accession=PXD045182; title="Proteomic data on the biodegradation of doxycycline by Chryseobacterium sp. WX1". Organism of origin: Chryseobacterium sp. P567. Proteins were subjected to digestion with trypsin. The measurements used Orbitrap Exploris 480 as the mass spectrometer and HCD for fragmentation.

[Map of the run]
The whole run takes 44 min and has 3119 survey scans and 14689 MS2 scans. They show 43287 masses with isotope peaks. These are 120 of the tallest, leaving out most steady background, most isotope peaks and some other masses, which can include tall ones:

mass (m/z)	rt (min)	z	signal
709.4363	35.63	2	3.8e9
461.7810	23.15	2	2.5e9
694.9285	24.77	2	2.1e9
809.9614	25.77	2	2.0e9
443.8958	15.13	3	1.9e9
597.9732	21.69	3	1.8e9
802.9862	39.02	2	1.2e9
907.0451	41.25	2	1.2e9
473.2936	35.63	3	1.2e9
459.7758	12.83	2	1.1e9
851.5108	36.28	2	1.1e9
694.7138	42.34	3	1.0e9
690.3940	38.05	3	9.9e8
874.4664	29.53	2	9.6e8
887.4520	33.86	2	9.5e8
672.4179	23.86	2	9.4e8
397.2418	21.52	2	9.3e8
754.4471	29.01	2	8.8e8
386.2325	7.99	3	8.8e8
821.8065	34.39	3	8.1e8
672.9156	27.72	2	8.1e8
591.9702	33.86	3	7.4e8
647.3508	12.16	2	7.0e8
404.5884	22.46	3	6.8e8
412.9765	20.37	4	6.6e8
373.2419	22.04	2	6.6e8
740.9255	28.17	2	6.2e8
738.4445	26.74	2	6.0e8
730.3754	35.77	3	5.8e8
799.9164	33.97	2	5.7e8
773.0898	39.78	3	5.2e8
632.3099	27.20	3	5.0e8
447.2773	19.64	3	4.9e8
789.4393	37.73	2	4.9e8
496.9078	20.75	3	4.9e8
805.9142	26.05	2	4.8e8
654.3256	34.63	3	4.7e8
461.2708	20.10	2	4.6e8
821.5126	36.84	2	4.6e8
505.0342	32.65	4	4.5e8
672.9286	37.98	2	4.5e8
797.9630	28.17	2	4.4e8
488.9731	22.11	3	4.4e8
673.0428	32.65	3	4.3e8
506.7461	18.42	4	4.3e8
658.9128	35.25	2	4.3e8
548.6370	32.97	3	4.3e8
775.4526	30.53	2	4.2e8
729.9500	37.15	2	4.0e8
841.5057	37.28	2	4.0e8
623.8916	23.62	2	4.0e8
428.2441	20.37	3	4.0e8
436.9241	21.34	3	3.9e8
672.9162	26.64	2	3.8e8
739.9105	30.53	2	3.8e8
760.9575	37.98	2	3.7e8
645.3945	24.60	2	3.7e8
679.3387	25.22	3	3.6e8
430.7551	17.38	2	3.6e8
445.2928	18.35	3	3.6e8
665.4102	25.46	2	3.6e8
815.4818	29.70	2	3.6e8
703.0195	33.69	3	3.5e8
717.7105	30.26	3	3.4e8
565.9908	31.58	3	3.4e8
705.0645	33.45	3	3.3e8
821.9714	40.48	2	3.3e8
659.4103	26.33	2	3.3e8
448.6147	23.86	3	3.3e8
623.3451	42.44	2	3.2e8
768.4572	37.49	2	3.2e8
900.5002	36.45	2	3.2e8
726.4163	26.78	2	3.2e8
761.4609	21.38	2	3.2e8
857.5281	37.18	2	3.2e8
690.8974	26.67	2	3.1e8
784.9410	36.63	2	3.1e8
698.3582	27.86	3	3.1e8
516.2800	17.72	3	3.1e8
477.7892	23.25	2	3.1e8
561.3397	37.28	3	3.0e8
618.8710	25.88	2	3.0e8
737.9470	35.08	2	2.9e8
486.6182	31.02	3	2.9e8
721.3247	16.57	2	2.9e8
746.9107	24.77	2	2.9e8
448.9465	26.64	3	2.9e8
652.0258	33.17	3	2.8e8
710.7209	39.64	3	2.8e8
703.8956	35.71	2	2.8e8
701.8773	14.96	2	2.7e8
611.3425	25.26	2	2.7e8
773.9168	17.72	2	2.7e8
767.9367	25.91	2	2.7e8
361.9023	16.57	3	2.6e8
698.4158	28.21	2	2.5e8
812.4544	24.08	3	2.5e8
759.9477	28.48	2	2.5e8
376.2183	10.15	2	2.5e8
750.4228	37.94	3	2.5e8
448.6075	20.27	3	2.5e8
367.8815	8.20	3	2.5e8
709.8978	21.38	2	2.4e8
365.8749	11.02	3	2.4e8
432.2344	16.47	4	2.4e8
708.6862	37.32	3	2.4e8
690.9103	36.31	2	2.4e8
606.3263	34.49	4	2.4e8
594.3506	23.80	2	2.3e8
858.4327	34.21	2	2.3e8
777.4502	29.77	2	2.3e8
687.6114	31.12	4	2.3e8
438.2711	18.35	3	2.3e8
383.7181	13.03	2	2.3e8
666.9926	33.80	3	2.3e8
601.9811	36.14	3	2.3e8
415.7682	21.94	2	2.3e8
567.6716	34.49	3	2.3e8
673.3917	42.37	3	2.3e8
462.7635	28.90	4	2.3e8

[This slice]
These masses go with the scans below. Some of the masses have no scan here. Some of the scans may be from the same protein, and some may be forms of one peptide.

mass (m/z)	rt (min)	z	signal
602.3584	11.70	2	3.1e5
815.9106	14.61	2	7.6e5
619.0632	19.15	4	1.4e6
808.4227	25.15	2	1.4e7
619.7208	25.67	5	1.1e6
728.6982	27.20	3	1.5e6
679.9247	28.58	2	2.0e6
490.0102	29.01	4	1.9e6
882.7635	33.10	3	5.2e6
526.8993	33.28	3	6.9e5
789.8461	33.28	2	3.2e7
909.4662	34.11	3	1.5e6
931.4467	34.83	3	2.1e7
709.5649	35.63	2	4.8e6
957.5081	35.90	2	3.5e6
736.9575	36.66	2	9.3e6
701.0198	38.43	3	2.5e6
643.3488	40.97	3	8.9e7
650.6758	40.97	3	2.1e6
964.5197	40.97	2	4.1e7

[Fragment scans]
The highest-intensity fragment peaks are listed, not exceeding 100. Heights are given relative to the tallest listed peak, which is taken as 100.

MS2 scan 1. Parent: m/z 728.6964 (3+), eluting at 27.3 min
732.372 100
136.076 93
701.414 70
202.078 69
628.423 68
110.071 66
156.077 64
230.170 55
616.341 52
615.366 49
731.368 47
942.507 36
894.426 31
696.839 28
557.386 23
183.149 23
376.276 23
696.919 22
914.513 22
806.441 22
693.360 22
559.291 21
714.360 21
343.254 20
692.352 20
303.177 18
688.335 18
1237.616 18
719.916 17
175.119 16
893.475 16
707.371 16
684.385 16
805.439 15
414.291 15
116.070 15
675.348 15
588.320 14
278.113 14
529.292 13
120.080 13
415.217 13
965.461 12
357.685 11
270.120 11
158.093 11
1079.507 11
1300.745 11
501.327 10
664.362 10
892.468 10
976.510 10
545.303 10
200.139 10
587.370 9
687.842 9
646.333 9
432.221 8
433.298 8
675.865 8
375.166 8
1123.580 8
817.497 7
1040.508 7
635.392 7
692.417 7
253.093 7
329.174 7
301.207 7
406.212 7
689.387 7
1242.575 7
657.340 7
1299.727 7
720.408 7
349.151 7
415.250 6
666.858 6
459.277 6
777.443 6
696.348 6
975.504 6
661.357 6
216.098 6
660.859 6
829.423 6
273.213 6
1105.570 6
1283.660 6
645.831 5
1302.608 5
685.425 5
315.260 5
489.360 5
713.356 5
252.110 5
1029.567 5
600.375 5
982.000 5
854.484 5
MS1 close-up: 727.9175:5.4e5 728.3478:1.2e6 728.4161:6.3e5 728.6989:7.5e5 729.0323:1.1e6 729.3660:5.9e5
Rank 1: [+229.1629]-AGTESGPIYNAYN[+0.9840]AIEQR [99%]
Identified fragments:
136.076 imm Y
158.093 y1-NH3+
175.119 y1+
230.170 cleaved tag
273.213 a1+
301.207 b1+
303.177 y2+
349.151 internal YNA
432.221 y3+
459.277 b3+
545.303 y4+
559.291 internal PIYNA
588.320 b4+
616.341 y5+
657.340 b5-H2O+
675.348 b5+
713.356 y6-H2O+
714.360 b6-H2O+
731.368 y6+
732.372 b6+
829.423 b7+
894.426 y7+
914.513 a8+
942.507 b8+
965.461 y8+
1079.507 y9+
1105.570 b9+
1242.575 y10+

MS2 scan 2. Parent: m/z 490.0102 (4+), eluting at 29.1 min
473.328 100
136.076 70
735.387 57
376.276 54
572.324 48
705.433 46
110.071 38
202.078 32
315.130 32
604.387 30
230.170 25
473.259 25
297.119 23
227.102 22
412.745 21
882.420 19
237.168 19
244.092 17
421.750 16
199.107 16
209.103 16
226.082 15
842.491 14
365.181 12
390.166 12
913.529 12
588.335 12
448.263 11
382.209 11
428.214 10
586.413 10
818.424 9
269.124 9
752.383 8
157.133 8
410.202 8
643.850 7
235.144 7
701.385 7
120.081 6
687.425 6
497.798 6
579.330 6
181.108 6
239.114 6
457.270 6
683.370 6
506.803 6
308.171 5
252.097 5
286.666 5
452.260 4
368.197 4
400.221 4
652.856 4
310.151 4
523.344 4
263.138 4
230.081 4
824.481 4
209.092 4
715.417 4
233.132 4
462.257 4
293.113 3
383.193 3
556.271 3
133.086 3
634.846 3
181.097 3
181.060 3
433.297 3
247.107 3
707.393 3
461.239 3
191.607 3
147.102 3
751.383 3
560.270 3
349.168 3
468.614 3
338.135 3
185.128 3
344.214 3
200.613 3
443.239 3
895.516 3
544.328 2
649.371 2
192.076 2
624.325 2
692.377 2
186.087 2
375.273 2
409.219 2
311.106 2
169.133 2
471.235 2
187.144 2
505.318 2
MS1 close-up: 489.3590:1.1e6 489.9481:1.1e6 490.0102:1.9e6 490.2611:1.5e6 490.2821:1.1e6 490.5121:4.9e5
Rank 1: ENAIQPEYVAHTLDK[+229.1629] [99%]
Identified fragments:
110.071 imm H
136.076 imm Y
157.133 internal AI-CO
181.108 internal AH-CO
185.128 internal AI
186.087 internal NA
199.107 internal PE-CO
209.092 internal PE-H2O
209.103 internal AH
226.082 b2-H2O+
227.102 internal PE
230.170 cleaved tag
235.144 internal YV-CO
239.114 internal HT
244.092 b2+
263.138 internal YV
293.113 internal EY
297.119 b3-H2O+
308.171 internal VAH
310.151 internal AHT
315.130 b3+
344.214 y4-H2O++
376.276 y1+
390.166 internal PEY
400.221 a4+
409.219 internal VAHT
410.202 b4-H2O+
412.745 y5-H2O++
421.750 y5++
428.214 b4+
448.263 y6-H2O++
457.270 y6++
471.235 internal YVAH
497.798 y7-H2O++
506.803 y7++
556.271 b5+
560.270 internal PEYVA
579.330 y8-H2O++
588.335 y8++
604.387 y3+
643.850 y9-H2O++
652.856 y9++
687.425 y4-H2O+
692.377 y10-H2O++
701.385 y10++
705.433 y4+
824.481 y5-H2O+
842.491 y5+
895.516 y6-H2O+
913.529 y6+

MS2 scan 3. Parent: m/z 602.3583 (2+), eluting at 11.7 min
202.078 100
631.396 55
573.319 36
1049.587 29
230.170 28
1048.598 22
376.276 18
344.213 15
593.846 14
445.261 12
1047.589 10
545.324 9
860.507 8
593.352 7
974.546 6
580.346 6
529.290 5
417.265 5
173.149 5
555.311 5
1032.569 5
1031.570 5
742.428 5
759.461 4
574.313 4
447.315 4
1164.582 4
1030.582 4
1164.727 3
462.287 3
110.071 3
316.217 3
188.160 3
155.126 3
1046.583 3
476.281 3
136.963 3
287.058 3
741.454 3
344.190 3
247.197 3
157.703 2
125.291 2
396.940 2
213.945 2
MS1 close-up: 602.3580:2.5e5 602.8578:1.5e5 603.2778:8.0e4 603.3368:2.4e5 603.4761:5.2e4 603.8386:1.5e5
Rank 1: [+229.1629]-NTQPSAK[+229.1629] [70%]
Identified fragments:
230.170 cleaved tag
316.217 a1+
344.213 b1+
376.276 y1+
417.265 a2+
445.261 b2+
447.315 y2+
545.324 a3+
555.311 b3-H2O+
573.319 b3+
593.352 p-H2O++
593.846 p-NH3++
631.396 y4+
741.454 y5-H2O+
742.428 y5-NH3+
759.461 y5+
860.507 y6+

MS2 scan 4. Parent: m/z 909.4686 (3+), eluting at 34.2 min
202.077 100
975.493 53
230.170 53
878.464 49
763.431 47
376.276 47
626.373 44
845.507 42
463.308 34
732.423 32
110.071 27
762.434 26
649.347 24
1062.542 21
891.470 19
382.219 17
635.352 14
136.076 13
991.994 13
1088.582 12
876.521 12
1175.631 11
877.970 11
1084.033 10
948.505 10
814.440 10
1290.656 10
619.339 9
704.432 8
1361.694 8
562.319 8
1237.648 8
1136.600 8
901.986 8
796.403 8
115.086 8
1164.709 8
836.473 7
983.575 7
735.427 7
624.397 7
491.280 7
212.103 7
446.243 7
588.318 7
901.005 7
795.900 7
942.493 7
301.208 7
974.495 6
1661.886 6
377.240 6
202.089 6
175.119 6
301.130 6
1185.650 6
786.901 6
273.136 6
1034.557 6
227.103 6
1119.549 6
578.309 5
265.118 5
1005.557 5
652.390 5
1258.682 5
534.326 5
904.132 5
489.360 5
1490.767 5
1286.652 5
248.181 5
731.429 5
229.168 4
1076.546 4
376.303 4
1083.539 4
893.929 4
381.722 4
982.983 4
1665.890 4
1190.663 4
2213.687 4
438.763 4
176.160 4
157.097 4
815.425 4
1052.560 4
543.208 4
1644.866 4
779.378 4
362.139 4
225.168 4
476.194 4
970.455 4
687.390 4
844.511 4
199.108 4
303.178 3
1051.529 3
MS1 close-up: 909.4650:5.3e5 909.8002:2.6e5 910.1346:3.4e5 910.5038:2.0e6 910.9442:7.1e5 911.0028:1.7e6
Rank 1: [+229.1629]-AYNALEGNIDAQTMEIHYSK[+229.1629] [99%]
Identified fragments:
110.071 imm H
136.076 imm Y
230.170 cleaved tag
301.208 b1+
362.139 internal TME
376.276 y1+
382.219 y4++
438.763 y5++
463.308 y2+
578.309 b3+
626.373 y3+
649.347 b4+
762.434 b5+
763.431 y4+
876.521 y5+
891.470 b6+
948.505 b7+
982.983 y15++
1005.557 y6+
1062.542 b8+
1136.600 y7+
1175.631 b9+
1237.648 y8+
1290.656 b10+
1361.694 b11+

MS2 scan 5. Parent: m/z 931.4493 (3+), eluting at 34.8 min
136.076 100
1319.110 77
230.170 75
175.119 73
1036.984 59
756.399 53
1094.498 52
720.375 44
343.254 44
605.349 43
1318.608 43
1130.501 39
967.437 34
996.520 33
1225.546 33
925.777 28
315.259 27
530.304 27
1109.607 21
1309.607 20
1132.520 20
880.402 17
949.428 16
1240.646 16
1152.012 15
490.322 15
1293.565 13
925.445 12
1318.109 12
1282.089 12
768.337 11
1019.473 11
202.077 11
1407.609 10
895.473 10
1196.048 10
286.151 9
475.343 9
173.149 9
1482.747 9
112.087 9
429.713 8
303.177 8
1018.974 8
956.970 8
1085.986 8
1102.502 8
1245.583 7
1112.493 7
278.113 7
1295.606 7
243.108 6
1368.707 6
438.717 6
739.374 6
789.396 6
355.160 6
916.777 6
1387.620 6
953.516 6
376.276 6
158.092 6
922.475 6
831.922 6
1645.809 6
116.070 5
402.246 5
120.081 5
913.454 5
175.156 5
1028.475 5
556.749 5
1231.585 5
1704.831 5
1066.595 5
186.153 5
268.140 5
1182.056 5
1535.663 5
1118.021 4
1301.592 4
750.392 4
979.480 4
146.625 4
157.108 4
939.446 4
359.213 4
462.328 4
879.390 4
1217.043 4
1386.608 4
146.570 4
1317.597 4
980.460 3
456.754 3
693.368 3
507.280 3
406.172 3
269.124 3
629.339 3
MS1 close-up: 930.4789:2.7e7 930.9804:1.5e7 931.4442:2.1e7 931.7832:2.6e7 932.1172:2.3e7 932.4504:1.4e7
Rank 1: [+229.1629]-LFDDC[+57.0215]SYYNQMITRPEQVQR [99%]
Identified fragments:
112.087 imm R-NH3
120.081 imm F
136.076 imm Y
157.108 y1-H2O+
158.092 y1-NH3+
175.119 y1+
230.170 cleaved tag
243.108 internal NQ
278.113 internal YN
286.151 y2-NH3+
303.177 y2+
315.259 a1+
343.254 b1+
355.160 internal PEQ
402.246 y3+
406.172 internal YNQ
456.754 y7++
462.328 a2+
490.322 b2+
507.280 y8++
530.304 y4+
605.349 b3+
629.339 y10++
693.368 y11++
720.375 b4+
739.374 y6-NH3+
750.392 y12++
756.399 y6+
831.922 y13++
880.402 b5+
895.473 y7-NH3+
913.454 y14++
925.445 p-H2O+++
925.777 p-NH3+++
939.446 a6+
949.428 b6-H2O+
956.970 y15++
967.437 b6+
996.520 y8-NH3+
1018.974 b14++
1019.473 b14++ 13C
1028.475 y16-NH3++
1036.984 y16++
1085.986 y17-NH3++
1094.498 y17++
1102.502 a7+
1109.607 y9-NH3+
1112.493 b7-H2O+
1130.501 b7+
1152.012 y18++
1196.048 b17++
1217.043 y19-NH3++
1225.546 y19++
1240.646 y10-NH3+
1245.583 b18++
1293.565 b8+
1309.607 b19++
1368.707 y11-NH3+
1407.609 b9+
1482.747 y12-NH3+
1535.663 b10+
1645.809 y13-NH3+

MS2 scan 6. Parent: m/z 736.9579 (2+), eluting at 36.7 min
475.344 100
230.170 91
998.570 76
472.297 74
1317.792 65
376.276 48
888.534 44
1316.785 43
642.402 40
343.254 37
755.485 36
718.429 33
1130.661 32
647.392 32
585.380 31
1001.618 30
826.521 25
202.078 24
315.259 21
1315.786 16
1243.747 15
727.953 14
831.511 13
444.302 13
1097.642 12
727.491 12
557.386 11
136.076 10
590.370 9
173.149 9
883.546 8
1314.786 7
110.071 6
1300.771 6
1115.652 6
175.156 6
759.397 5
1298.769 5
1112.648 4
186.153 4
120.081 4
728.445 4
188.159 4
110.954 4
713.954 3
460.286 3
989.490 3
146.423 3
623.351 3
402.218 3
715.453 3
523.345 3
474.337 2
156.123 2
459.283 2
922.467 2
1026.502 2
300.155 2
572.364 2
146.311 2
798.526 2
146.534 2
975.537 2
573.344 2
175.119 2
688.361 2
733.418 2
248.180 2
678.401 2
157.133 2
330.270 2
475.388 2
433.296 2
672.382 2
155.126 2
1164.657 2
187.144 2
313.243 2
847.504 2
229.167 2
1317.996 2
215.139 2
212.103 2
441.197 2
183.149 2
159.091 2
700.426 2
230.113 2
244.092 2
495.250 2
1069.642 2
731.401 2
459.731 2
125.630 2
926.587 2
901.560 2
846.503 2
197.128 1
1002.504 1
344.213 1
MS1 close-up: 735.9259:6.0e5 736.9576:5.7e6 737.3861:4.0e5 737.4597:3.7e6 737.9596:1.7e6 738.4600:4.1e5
Rank 1: [+229.1629]-LELGLAGDVK[+229.1629] [99%]
Identified fragments:
230.170 cleaved tag
244.092 internal AGD
300.155 internal ELG
315.259 a1+
343.254 b1+
376.276 y1+
444.302 a2+
472.297 b2+
475.344 y2+
557.386 a3+
572.364 y3-H2O+
573.344 y3-NH3+
585.380 b3+
590.370 y3+
642.402 b4+
647.392 y4+
718.429 y5+
727.491 a5+
727.953 p-H2O++
728.445 p-NH3++
755.485 b5+
798.526 a6+
826.521 b6+
831.511 y6+
883.546 b7+
888.534 y7+
998.570 b8+
1001.618 y8+
1069.642 a9+
1097.642 b9+
1112.648 y9-H2O+
1130.661 y9+

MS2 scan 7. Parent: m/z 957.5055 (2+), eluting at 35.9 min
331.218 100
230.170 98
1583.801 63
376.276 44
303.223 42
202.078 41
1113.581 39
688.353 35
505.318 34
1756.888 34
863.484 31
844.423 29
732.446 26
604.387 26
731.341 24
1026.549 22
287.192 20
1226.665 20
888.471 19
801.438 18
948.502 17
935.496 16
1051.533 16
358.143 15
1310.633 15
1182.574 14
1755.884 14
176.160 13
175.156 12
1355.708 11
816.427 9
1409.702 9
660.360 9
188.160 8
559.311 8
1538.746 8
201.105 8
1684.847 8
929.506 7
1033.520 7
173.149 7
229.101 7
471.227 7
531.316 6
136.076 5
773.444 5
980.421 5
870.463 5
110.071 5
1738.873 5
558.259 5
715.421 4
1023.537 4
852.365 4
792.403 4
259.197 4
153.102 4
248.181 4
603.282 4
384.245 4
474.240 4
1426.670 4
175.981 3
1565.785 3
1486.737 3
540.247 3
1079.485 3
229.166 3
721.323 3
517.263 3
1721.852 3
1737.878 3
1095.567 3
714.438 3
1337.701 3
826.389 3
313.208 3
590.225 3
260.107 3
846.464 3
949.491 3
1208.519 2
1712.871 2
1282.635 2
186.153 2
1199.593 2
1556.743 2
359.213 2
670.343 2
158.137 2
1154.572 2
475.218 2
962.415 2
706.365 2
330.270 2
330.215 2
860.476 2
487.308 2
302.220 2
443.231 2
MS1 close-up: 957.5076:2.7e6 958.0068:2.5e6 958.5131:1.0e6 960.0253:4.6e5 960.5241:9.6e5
Rank 1: [+229.1629]-TPMELSYMQVEK[+229.1629] [99%]
Identified fragments:
136.076 imm Y
201.105 internal PM-CO
229.101 internal PM
230.170 cleaved tag
260.107 internal MQ
303.223 a1+
331.218 b1+
358.143 internal PME
376.276 y1+
471.227 internal PMEL
487.308 y2-H2O+
505.318 y2+
531.316 a3+
558.259 internal PMELS
559.311 b3+
604.387 y3+
660.360 a4+
670.343 b4-H2O+
688.353 b4+
714.438 y4-H2O+
715.421 y4-NH3+
721.323 internal PMELSY
732.446 y4+
773.444 a5+
792.403 y11++
801.438 b5+
846.464 y5-NH3+
860.476 a6+
863.484 y5+
870.463 b6-H2O+
888.471 b6+
948.502 p-H2O++
1023.537 a7+
1026.549 y6+
1033.520 b7-H2O+
1051.533 b7+
1095.567 y7-H2O+
1113.581 y7+
1154.572 a8+
1182.574 b8+
1226.665 y8+
1282.635 a9+
1310.633 b9+
1337.701 y9-H2O+
1355.708 y9+
1409.702 b10+
1486.737 y10+
1538.746 b11+
1565.785 y11-H2O+
1583.801 y11+

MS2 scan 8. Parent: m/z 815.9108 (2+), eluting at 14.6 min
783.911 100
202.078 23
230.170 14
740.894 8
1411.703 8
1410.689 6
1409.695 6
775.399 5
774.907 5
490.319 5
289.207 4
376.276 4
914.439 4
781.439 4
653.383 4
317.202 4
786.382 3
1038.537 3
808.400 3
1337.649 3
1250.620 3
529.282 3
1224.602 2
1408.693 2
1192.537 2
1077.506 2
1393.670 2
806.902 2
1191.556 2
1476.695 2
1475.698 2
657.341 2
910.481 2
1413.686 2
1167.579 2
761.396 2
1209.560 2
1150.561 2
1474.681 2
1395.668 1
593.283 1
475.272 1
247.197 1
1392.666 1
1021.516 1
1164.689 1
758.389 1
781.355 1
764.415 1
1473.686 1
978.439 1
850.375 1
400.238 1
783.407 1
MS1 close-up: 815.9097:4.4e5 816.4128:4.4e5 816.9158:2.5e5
Rank 1: [+229.1629]-SM[+15.9949]EQEQYNK[+229.1629] [90%]
Identified fragments:
230.170 cleaved tag
289.207 a1+
317.202 b1+
376.276 y1+
400.238 b2-CH4SO+
490.319 y2+
529.282 b3-CH4SO+
593.283 b3+
653.383 y3+
657.341 b4-CH4SO+
764.415 y4-NH3+
781.439 y4+
783.911 p-CH4SO++
786.382 b5-CH4SO+
806.902 p-H2O++
850.375 b5+
910.481 y5+
914.439 b6-CH4SO+
978.439 b6+
1021.516 y6-NH3+
1038.537 y6+
1077.506 b7-CH4SO+
1150.561 y7-NH3+
1167.579 y7+
1250.620 y8-CH4SO+

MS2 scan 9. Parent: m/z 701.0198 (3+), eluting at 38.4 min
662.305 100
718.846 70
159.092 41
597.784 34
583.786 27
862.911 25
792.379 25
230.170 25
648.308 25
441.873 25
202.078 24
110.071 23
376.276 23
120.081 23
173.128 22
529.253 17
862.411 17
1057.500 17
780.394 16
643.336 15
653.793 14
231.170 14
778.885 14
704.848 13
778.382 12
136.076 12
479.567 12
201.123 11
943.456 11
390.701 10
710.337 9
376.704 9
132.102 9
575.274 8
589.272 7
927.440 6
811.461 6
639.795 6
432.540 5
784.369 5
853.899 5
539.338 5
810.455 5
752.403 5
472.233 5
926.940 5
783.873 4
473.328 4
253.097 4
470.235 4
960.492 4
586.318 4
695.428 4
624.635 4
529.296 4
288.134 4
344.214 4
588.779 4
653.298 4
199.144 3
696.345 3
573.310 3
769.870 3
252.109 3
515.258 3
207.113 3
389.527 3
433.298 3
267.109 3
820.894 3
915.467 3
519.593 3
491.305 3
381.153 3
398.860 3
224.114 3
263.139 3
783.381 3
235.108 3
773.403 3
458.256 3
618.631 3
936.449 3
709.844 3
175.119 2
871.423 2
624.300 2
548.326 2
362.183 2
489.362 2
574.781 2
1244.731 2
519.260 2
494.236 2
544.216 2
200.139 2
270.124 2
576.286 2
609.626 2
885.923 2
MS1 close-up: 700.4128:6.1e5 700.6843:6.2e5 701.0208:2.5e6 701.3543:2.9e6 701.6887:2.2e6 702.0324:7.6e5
Rank 1: [+229.1629]-NNAGGHYNHELFWTVL [99%]
Identified fragments:
110.071 imm H
120.081 imm F
132.102 y1+
136.076 imm Y
159.092 imm W
173.128 internal TV-CO
201.123 internal TV
224.114 internal NH-CO
230.170 cleaved tag
231.170 y2+
252.109 internal NH
267.109 internal HE
270.124 internal WT-H2O
288.134 internal WT
344.214 b1+
381.153 internal NHE
390.701 b6++
458.256 b2+
472.233 b7++
494.236 internal NHEL
529.253 b8++
529.296 b3+
544.216 internal YNHE
586.318 b4+
588.779 b9-H2O++
589.272 b9-NH3++
597.784 b9++
643.336 b5+
653.298 b10-H2O++
653.793 b10-NH3++
662.305 b10++
709.844 b11-H2O++
710.337 b11-NH3++
718.846 b11++
752.403 a6+
780.394 b6+
783.381 b12-H2O++
783.873 b12-NH3++
784.369 b12-NH3++ 13C
792.379 b12++
915.467 a7+
926.940 b14-H2O++
927.440 b14-NH3++
943.456 b7+
1057.500 b8+

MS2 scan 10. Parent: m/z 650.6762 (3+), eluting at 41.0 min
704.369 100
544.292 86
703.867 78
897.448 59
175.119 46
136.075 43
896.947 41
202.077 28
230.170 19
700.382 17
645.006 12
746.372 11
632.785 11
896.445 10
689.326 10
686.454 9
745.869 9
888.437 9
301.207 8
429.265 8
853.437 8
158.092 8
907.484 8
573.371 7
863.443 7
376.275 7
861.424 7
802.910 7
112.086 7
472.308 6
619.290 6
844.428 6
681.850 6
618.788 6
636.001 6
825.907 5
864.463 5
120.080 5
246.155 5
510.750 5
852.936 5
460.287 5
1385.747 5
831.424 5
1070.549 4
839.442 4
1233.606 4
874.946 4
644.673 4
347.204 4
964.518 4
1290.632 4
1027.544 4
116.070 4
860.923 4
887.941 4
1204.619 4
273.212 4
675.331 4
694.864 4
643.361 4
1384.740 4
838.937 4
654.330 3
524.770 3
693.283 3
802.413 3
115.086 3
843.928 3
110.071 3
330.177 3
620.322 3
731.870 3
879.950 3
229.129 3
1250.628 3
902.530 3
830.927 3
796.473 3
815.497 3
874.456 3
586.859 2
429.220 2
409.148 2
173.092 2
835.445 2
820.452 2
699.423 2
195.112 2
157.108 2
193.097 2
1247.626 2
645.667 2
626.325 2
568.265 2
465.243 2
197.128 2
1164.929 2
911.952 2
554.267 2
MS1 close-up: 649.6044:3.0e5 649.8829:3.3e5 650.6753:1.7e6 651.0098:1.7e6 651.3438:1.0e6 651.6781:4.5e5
Rank 1: no confident match

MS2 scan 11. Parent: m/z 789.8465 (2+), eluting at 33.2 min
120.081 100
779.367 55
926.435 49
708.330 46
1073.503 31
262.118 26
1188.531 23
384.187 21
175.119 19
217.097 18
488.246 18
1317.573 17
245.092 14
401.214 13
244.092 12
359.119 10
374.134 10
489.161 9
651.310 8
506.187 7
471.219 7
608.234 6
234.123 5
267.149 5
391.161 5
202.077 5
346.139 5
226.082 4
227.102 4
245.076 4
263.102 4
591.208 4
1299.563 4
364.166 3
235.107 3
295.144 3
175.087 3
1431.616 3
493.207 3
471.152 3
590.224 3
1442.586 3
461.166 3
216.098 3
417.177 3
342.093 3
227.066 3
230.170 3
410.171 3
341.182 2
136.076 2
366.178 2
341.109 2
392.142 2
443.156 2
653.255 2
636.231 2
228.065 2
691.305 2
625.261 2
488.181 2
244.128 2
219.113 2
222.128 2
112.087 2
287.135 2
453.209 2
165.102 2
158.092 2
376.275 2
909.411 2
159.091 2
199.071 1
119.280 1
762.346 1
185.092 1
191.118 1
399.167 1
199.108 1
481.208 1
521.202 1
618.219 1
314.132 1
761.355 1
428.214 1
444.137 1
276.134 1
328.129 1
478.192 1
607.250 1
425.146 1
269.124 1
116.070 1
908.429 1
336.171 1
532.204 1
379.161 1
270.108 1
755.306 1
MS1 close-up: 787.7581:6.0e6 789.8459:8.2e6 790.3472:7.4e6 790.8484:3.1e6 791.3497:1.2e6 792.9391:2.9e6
Rank 1: FNEDFFAGYSPER [99%]
Identified fragments:
112.087 imm R-NH3
120.081 imm F
136.076 imm Y
158.092 y1-NH3+
175.119 y1+
185.092 internal SP
191.118 internal FA-CO
199.108 internal PE-CO
216.098 internal NE-CO
219.113 internal FA
226.082 internal NE-H2O
227.066 internal ED-H2O
227.102 internal PE
234.123 a2+
235.107 internal DF-CO
244.092 internal NE
245.076 internal ED
245.092 b2-NH3+
262.118 b2+
263.102 internal DF
267.149 internal FF-CO
276.134 internal FAG
287.135 y2-NH3+
295.144 internal FF
314.132 internal SPE
341.109 internal NED-H2O
359.119 internal NED
366.178 internal FFA
374.134 b3-NH3+
379.161 internal AGYS
384.187 y3-NH3+
391.161 b3+
392.142 internal EDF
401.214 y3+
410.171 internal DFF
471.219 y4-NH3+
478.192 a4+
481.208 internal DFFA
488.181 b4-H2O+
488.246 y4+
489.161 b4-NH3+
506.187 b4+
625.261 a5+
636.231 b5-NH3+
651.310 y5+
653.255 b5+
691.305 y6-NH3+
708.330 y6+
761.355 y7-H2O+
762.346 y7-NH3+
779.367 y7+
908.429 y8-H2O+
909.411 y8-NH3+
926.435 y8+
1073.503 y9+
1188.531 y10+
1299.563 y11-H2O+
1317.573 y11+
1431.616 y12+

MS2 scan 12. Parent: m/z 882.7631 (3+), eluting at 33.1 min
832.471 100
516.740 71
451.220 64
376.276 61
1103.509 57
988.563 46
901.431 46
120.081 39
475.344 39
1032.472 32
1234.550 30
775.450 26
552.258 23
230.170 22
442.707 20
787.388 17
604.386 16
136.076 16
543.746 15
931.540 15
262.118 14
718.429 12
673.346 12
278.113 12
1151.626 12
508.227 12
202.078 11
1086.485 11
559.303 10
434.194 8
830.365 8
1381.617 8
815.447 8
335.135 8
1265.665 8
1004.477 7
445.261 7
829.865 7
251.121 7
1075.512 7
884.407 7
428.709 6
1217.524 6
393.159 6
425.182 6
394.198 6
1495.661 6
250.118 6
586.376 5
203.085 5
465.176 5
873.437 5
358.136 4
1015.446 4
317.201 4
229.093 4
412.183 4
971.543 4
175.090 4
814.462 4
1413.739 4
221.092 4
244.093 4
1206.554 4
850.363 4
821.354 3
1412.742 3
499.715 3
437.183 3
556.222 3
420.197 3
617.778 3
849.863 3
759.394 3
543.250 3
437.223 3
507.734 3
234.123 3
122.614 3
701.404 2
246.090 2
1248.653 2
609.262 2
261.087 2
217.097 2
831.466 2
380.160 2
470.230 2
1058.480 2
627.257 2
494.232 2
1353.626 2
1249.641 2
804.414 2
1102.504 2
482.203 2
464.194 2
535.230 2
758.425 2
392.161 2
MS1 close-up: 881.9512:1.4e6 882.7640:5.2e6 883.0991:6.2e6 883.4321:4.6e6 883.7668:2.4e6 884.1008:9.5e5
Rank 1: [+229.1629]-SQNNNNMAMFNYGVGGNEVK[+229.1629] [99%]
Identified fragments:
120.081 imm F
136.076 imm Y
175.090 internal MA-CO
203.085 internal MA
221.092 internal YG
229.093 internal NN
230.170 cleaved tag
234.123 internal FN-CO
244.093 internal NE
246.090 internal NM
250.118 internal NY-CO
262.118 internal FN
278.113 internal NY
317.201 b1+
335.135 internal NYG
358.136 internal GGNE
376.276 y1+
393.159 internal MFN
425.182 internal FNY
445.261 b2+
464.194 internal AMFN
475.344 y2+
482.203 internal FNYG
556.222 internal MFNY
559.303 b3+
586.376 y3-H2O+
604.386 y3+
673.346 b4+
701.404 y4-NH3+
718.429 y4+
758.425 y5-NH3+
759.394 a5+
775.450 y5+
787.388 b5+
814.462 y6-H2O+
815.447 y6-NH3+
832.471 y6+
873.437 y14++
884.407 b6-NH3+
901.431 b6+
931.540 y7+
971.543 y8-NH3+
988.563 y8+
1004.477 a7+
1015.446 b7-NH3+
1032.472 b7+
1075.512 a8+
1086.485 b8-NH3+
1103.509 b8+
1151.626 y9+
1206.554 a9+
1217.524 b9-NH3+
1234.550 b9+
1265.665 y10+
1353.626 a10+
1381.617 b10+
1412.742 y11+
1413.739 y11+ 13C
1495.661 b11+

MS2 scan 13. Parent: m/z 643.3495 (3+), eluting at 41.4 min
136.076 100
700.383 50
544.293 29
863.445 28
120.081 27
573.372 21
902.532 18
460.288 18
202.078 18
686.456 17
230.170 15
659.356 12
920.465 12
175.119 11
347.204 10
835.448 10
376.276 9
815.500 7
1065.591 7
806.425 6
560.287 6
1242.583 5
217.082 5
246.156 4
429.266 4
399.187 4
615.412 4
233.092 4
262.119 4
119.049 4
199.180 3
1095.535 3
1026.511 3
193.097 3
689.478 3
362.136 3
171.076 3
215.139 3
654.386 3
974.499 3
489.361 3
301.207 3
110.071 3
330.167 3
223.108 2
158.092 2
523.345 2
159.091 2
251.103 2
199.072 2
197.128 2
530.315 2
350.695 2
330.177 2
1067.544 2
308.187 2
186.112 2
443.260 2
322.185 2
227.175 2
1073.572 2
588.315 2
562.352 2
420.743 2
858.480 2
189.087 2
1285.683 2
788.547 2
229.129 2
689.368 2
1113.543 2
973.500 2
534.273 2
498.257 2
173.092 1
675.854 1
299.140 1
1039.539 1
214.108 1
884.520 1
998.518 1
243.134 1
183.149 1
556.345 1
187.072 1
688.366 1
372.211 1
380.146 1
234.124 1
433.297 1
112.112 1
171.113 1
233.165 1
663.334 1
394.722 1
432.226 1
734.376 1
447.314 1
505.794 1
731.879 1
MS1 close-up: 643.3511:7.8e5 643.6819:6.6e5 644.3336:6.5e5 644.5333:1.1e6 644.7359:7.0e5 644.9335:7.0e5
Rank 1: [+229.1629]-AQDVGYYSELILTAR [99%]
Identified fragments:
136.076 imm Y
158.092 y1-NH3+
173.092 internal TA
175.119 y1+
189.087 internal SE-CO
197.128 internal LT-H2O
199.072 internal SE-H2O
199.180 internal LI-CO
215.139 internal LT
217.082 internal SE
223.108 internal YS-CO
227.175 internal LI
229.129 y2-NH3+
230.170 cleaved tag
233.092 internal YS-H2O
243.134 internal EL
246.156 y2+
251.103 internal YS
301.207 b1+
330.167 internal SEL
330.177 y3-NH3+
347.204 y3+
362.136 internal YSE-H2O
380.146 internal YSE
429.266 b2+
443.260 y4-NH3+
460.288 y4+
544.293 b3+
556.345 y5-NH3+
573.372 y5+
686.456 y6+
700.383 b5+
815.500 y7+
835.448 a6+
863.445 b6+
884.520 y8-H2O+
902.532 y8+
998.518 a7+
1026.511 b7+
1065.591 y9+
1095.535 b8-H2O+
1113.543 b8+
1242.583 b9+
1285.683 y11+

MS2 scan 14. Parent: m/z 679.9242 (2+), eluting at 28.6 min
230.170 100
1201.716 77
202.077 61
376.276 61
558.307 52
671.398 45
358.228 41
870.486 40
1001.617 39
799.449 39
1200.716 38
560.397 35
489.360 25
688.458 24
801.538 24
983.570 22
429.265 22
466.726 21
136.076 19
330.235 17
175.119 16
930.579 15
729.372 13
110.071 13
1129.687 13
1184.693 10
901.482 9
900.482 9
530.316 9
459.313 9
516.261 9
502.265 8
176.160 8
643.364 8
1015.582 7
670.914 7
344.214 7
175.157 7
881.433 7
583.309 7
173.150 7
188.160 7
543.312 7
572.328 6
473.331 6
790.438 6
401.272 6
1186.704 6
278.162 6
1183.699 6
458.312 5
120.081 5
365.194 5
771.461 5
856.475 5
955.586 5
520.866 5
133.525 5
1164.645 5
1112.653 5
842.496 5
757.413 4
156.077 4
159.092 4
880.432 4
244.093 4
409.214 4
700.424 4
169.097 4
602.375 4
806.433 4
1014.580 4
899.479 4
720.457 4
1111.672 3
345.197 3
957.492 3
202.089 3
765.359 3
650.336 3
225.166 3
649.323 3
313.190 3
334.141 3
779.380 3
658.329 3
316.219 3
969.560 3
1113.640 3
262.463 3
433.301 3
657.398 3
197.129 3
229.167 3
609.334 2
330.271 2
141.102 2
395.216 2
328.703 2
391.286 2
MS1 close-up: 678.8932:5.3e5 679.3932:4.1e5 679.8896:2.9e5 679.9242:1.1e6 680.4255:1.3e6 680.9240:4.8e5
Rank 1: [+229.1629]-QAELQALK[+229.1629] [99%]
Identified fragments:
230.170 cleaved tag
330.235 a1+
358.228 b1+
376.276 y1+
401.272 y5++
429.265 b2+
489.360 y2+
530.316 a3+
558.307 b3+
560.397 y3+
670.914 p-H2O++
688.458 y4+
799.449 b5+
801.538 y5+
842.496 a6+
870.486 b6+
930.579 y6+
983.570 b7+
1001.617 y7+

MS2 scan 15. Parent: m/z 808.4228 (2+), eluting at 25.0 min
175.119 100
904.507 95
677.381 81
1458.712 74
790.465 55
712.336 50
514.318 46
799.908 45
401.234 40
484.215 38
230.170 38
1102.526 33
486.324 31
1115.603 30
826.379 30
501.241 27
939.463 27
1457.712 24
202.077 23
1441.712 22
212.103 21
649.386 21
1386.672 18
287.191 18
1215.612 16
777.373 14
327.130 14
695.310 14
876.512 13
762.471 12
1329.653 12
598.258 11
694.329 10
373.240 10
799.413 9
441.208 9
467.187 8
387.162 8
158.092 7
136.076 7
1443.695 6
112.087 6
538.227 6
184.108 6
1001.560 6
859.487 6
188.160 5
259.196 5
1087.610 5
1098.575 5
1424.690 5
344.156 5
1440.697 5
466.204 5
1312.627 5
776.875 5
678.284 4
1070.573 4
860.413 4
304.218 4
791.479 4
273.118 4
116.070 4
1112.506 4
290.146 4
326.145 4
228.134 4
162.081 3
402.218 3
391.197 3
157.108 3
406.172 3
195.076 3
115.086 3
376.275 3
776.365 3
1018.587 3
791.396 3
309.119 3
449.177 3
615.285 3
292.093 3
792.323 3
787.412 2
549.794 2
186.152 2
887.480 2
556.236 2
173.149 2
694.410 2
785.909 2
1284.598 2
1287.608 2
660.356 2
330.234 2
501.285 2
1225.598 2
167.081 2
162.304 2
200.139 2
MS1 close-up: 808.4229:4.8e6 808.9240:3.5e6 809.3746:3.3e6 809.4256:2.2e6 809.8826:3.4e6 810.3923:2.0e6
Rank 1: [+229.1629]-GNLYLNPNPNDR [99%]
Identified fragments:
112.087 imm R-NH3
136.076 imm Y
157.108 y1-H2O+
158.092 y1-NH3+
175.119 y1+
184.108 internal NP-CO
200.139 internal NL-CO
212.103 internal NP
228.134 internal NL
230.170 cleaved tag
259.196 a1+
273.118 y2-NH3+
287.191 b1+
290.146 y2+
326.145 internal NPN
327.130 internal PND
373.240 a2+
387.162 y3-NH3+
391.197 internal NLY
401.234 b2+
484.215 y4-NH3+
486.324 a3+
501.241 y4+
514.318 b3+
538.227 internal PNPND
598.258 y5-NH3+
615.285 y5+
649.386 a4+
660.356 b4-NH3+
677.381 b4+
694.329 y6-H2O+
695.310 y6-NH3+
712.336 y6+
762.471 a5+
790.465 b5+
799.413 p-H2O++
799.908 p-NH3++
826.379 y7+
876.512 a6+
887.480 b6-NH3+
904.507 b6+
939.463 y8+
1001.560 b7+
1087.610 a8+
1098.575 b8-NH3+
1102.526 y9+
1115.603 b8+
1215.612 y10+
1312.627 y11-NH3+
1329.653 y11+
1424.690 b11-NH3+

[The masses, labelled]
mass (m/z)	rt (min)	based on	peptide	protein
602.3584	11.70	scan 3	[+229.1629]-NTQPSAK[+229.1629] (uncertain)	Superoxide dismutase (A0A411DNS1), if the peptide is right
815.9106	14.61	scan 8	[+229.1629]-SM[+15.9949]EQEQYNK[+229.1629]	Type VI secretion system contractile sheath small subunit (A0A411DQP1)
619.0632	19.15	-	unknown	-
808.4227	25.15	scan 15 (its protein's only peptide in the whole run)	[+229.1629]-GNLYLNPNPNDR	TonB-dependent receptor (A0A411DKL4) (rests on one peptide)
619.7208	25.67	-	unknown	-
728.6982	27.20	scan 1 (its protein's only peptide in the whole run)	[+229.1629]-AGTESGPIYNAYN[+0.9840]AIEQR	TonB-dependent receptor (A0A411DQA8) (rests on one peptide)
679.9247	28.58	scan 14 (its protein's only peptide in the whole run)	[+229.1629]-QAELQALK[+229.1629]	Histidine kinase (A0A411DNX7) (rests on one peptide)
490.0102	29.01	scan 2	ENAIQPEYVAHTLDK[+229.1629]	Ubiquinone-dependent pyruvate dehydrogenase (A0A411DP70)
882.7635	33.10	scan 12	[+229.1629]-SQNNNNMAMFNYGVGGNEVK[+229.1629]	Type VI secretion system contractile sheath small subunit (A0A411DQP1)
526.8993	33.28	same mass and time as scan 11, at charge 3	FNEDFFAGYSPER	Nucleotide sugar dehydrogenase (A0A411DQT2)
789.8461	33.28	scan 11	FNEDFFAGYSPER	Nucleotide sugar dehydrogenase (A0A411DQT2)
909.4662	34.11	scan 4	[+229.1629]-AYNALEGNIDAQTMEIHYSK[+229.1629]	Superoxide dismutase (A0A411DNS1)
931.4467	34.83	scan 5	[+229.1629]-LFDDC[+57.0215]SYYNQMITRPEQVQR	Ubiquinone-dependent pyruvate dehydrogenase (A0A411DP70)
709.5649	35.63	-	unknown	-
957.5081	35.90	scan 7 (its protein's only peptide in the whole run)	[+229.1629]-TPMELSYMQVEK[+229.1629]	nusG (rests on one peptide)
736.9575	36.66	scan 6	[+229.1629]-LELGLAGDVK[+229.1629]	a variant or close relative of Ubiquinone-dependent pyruvate dehydrogenase (A0A411DP70)
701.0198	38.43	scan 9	[+229.1629]-NNAGGHYNHELFWTVL	Superoxide dismutase (A0A411DNS1)
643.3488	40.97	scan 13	[+229.1629]-AQDVGYYSELILTAR	Nucleotide sugar dehydrogenase (A0A411DQT2)
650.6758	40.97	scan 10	unknown	-
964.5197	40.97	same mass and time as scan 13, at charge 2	[+229.1629]-AQDVGYYSELILTAR	Nucleotide sugar dehydrogenase (A0A411DQT2)

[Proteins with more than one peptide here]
- Scans 2, 5 and 6: 3 peptides of Ubiquinone-dependent pyruvate dehydrogenase (EU348_13655, A0A411DP70, Chryseobacterium indologenes) or of its close relatives.
- Scans 4 and 9: 2 peptides of Superoxide dismutase (EU348_12600, A0A411DNS1, Chryseobacterium indologenes). These scans cover residues 30-49 and 88-103 of its 224 residues. Scan 3 may belong here too.
- Scans 8 and 12: 2 peptides of Type VI secretion system contractile sheath small subunit (EU348_16565, A0A411DQP1, Chryseobacterium indologenes). These scans cover residues 33-52 and 141-149 of its 186 residues.
- Scans 11 and 13: 2 peptides of Nucleotide sugar dehydrogenase (EU348_16750, A0A411DQT2, Chryseobacterium indologenes). These scans cover residues 152-164 and 282-296 of its 431 residues.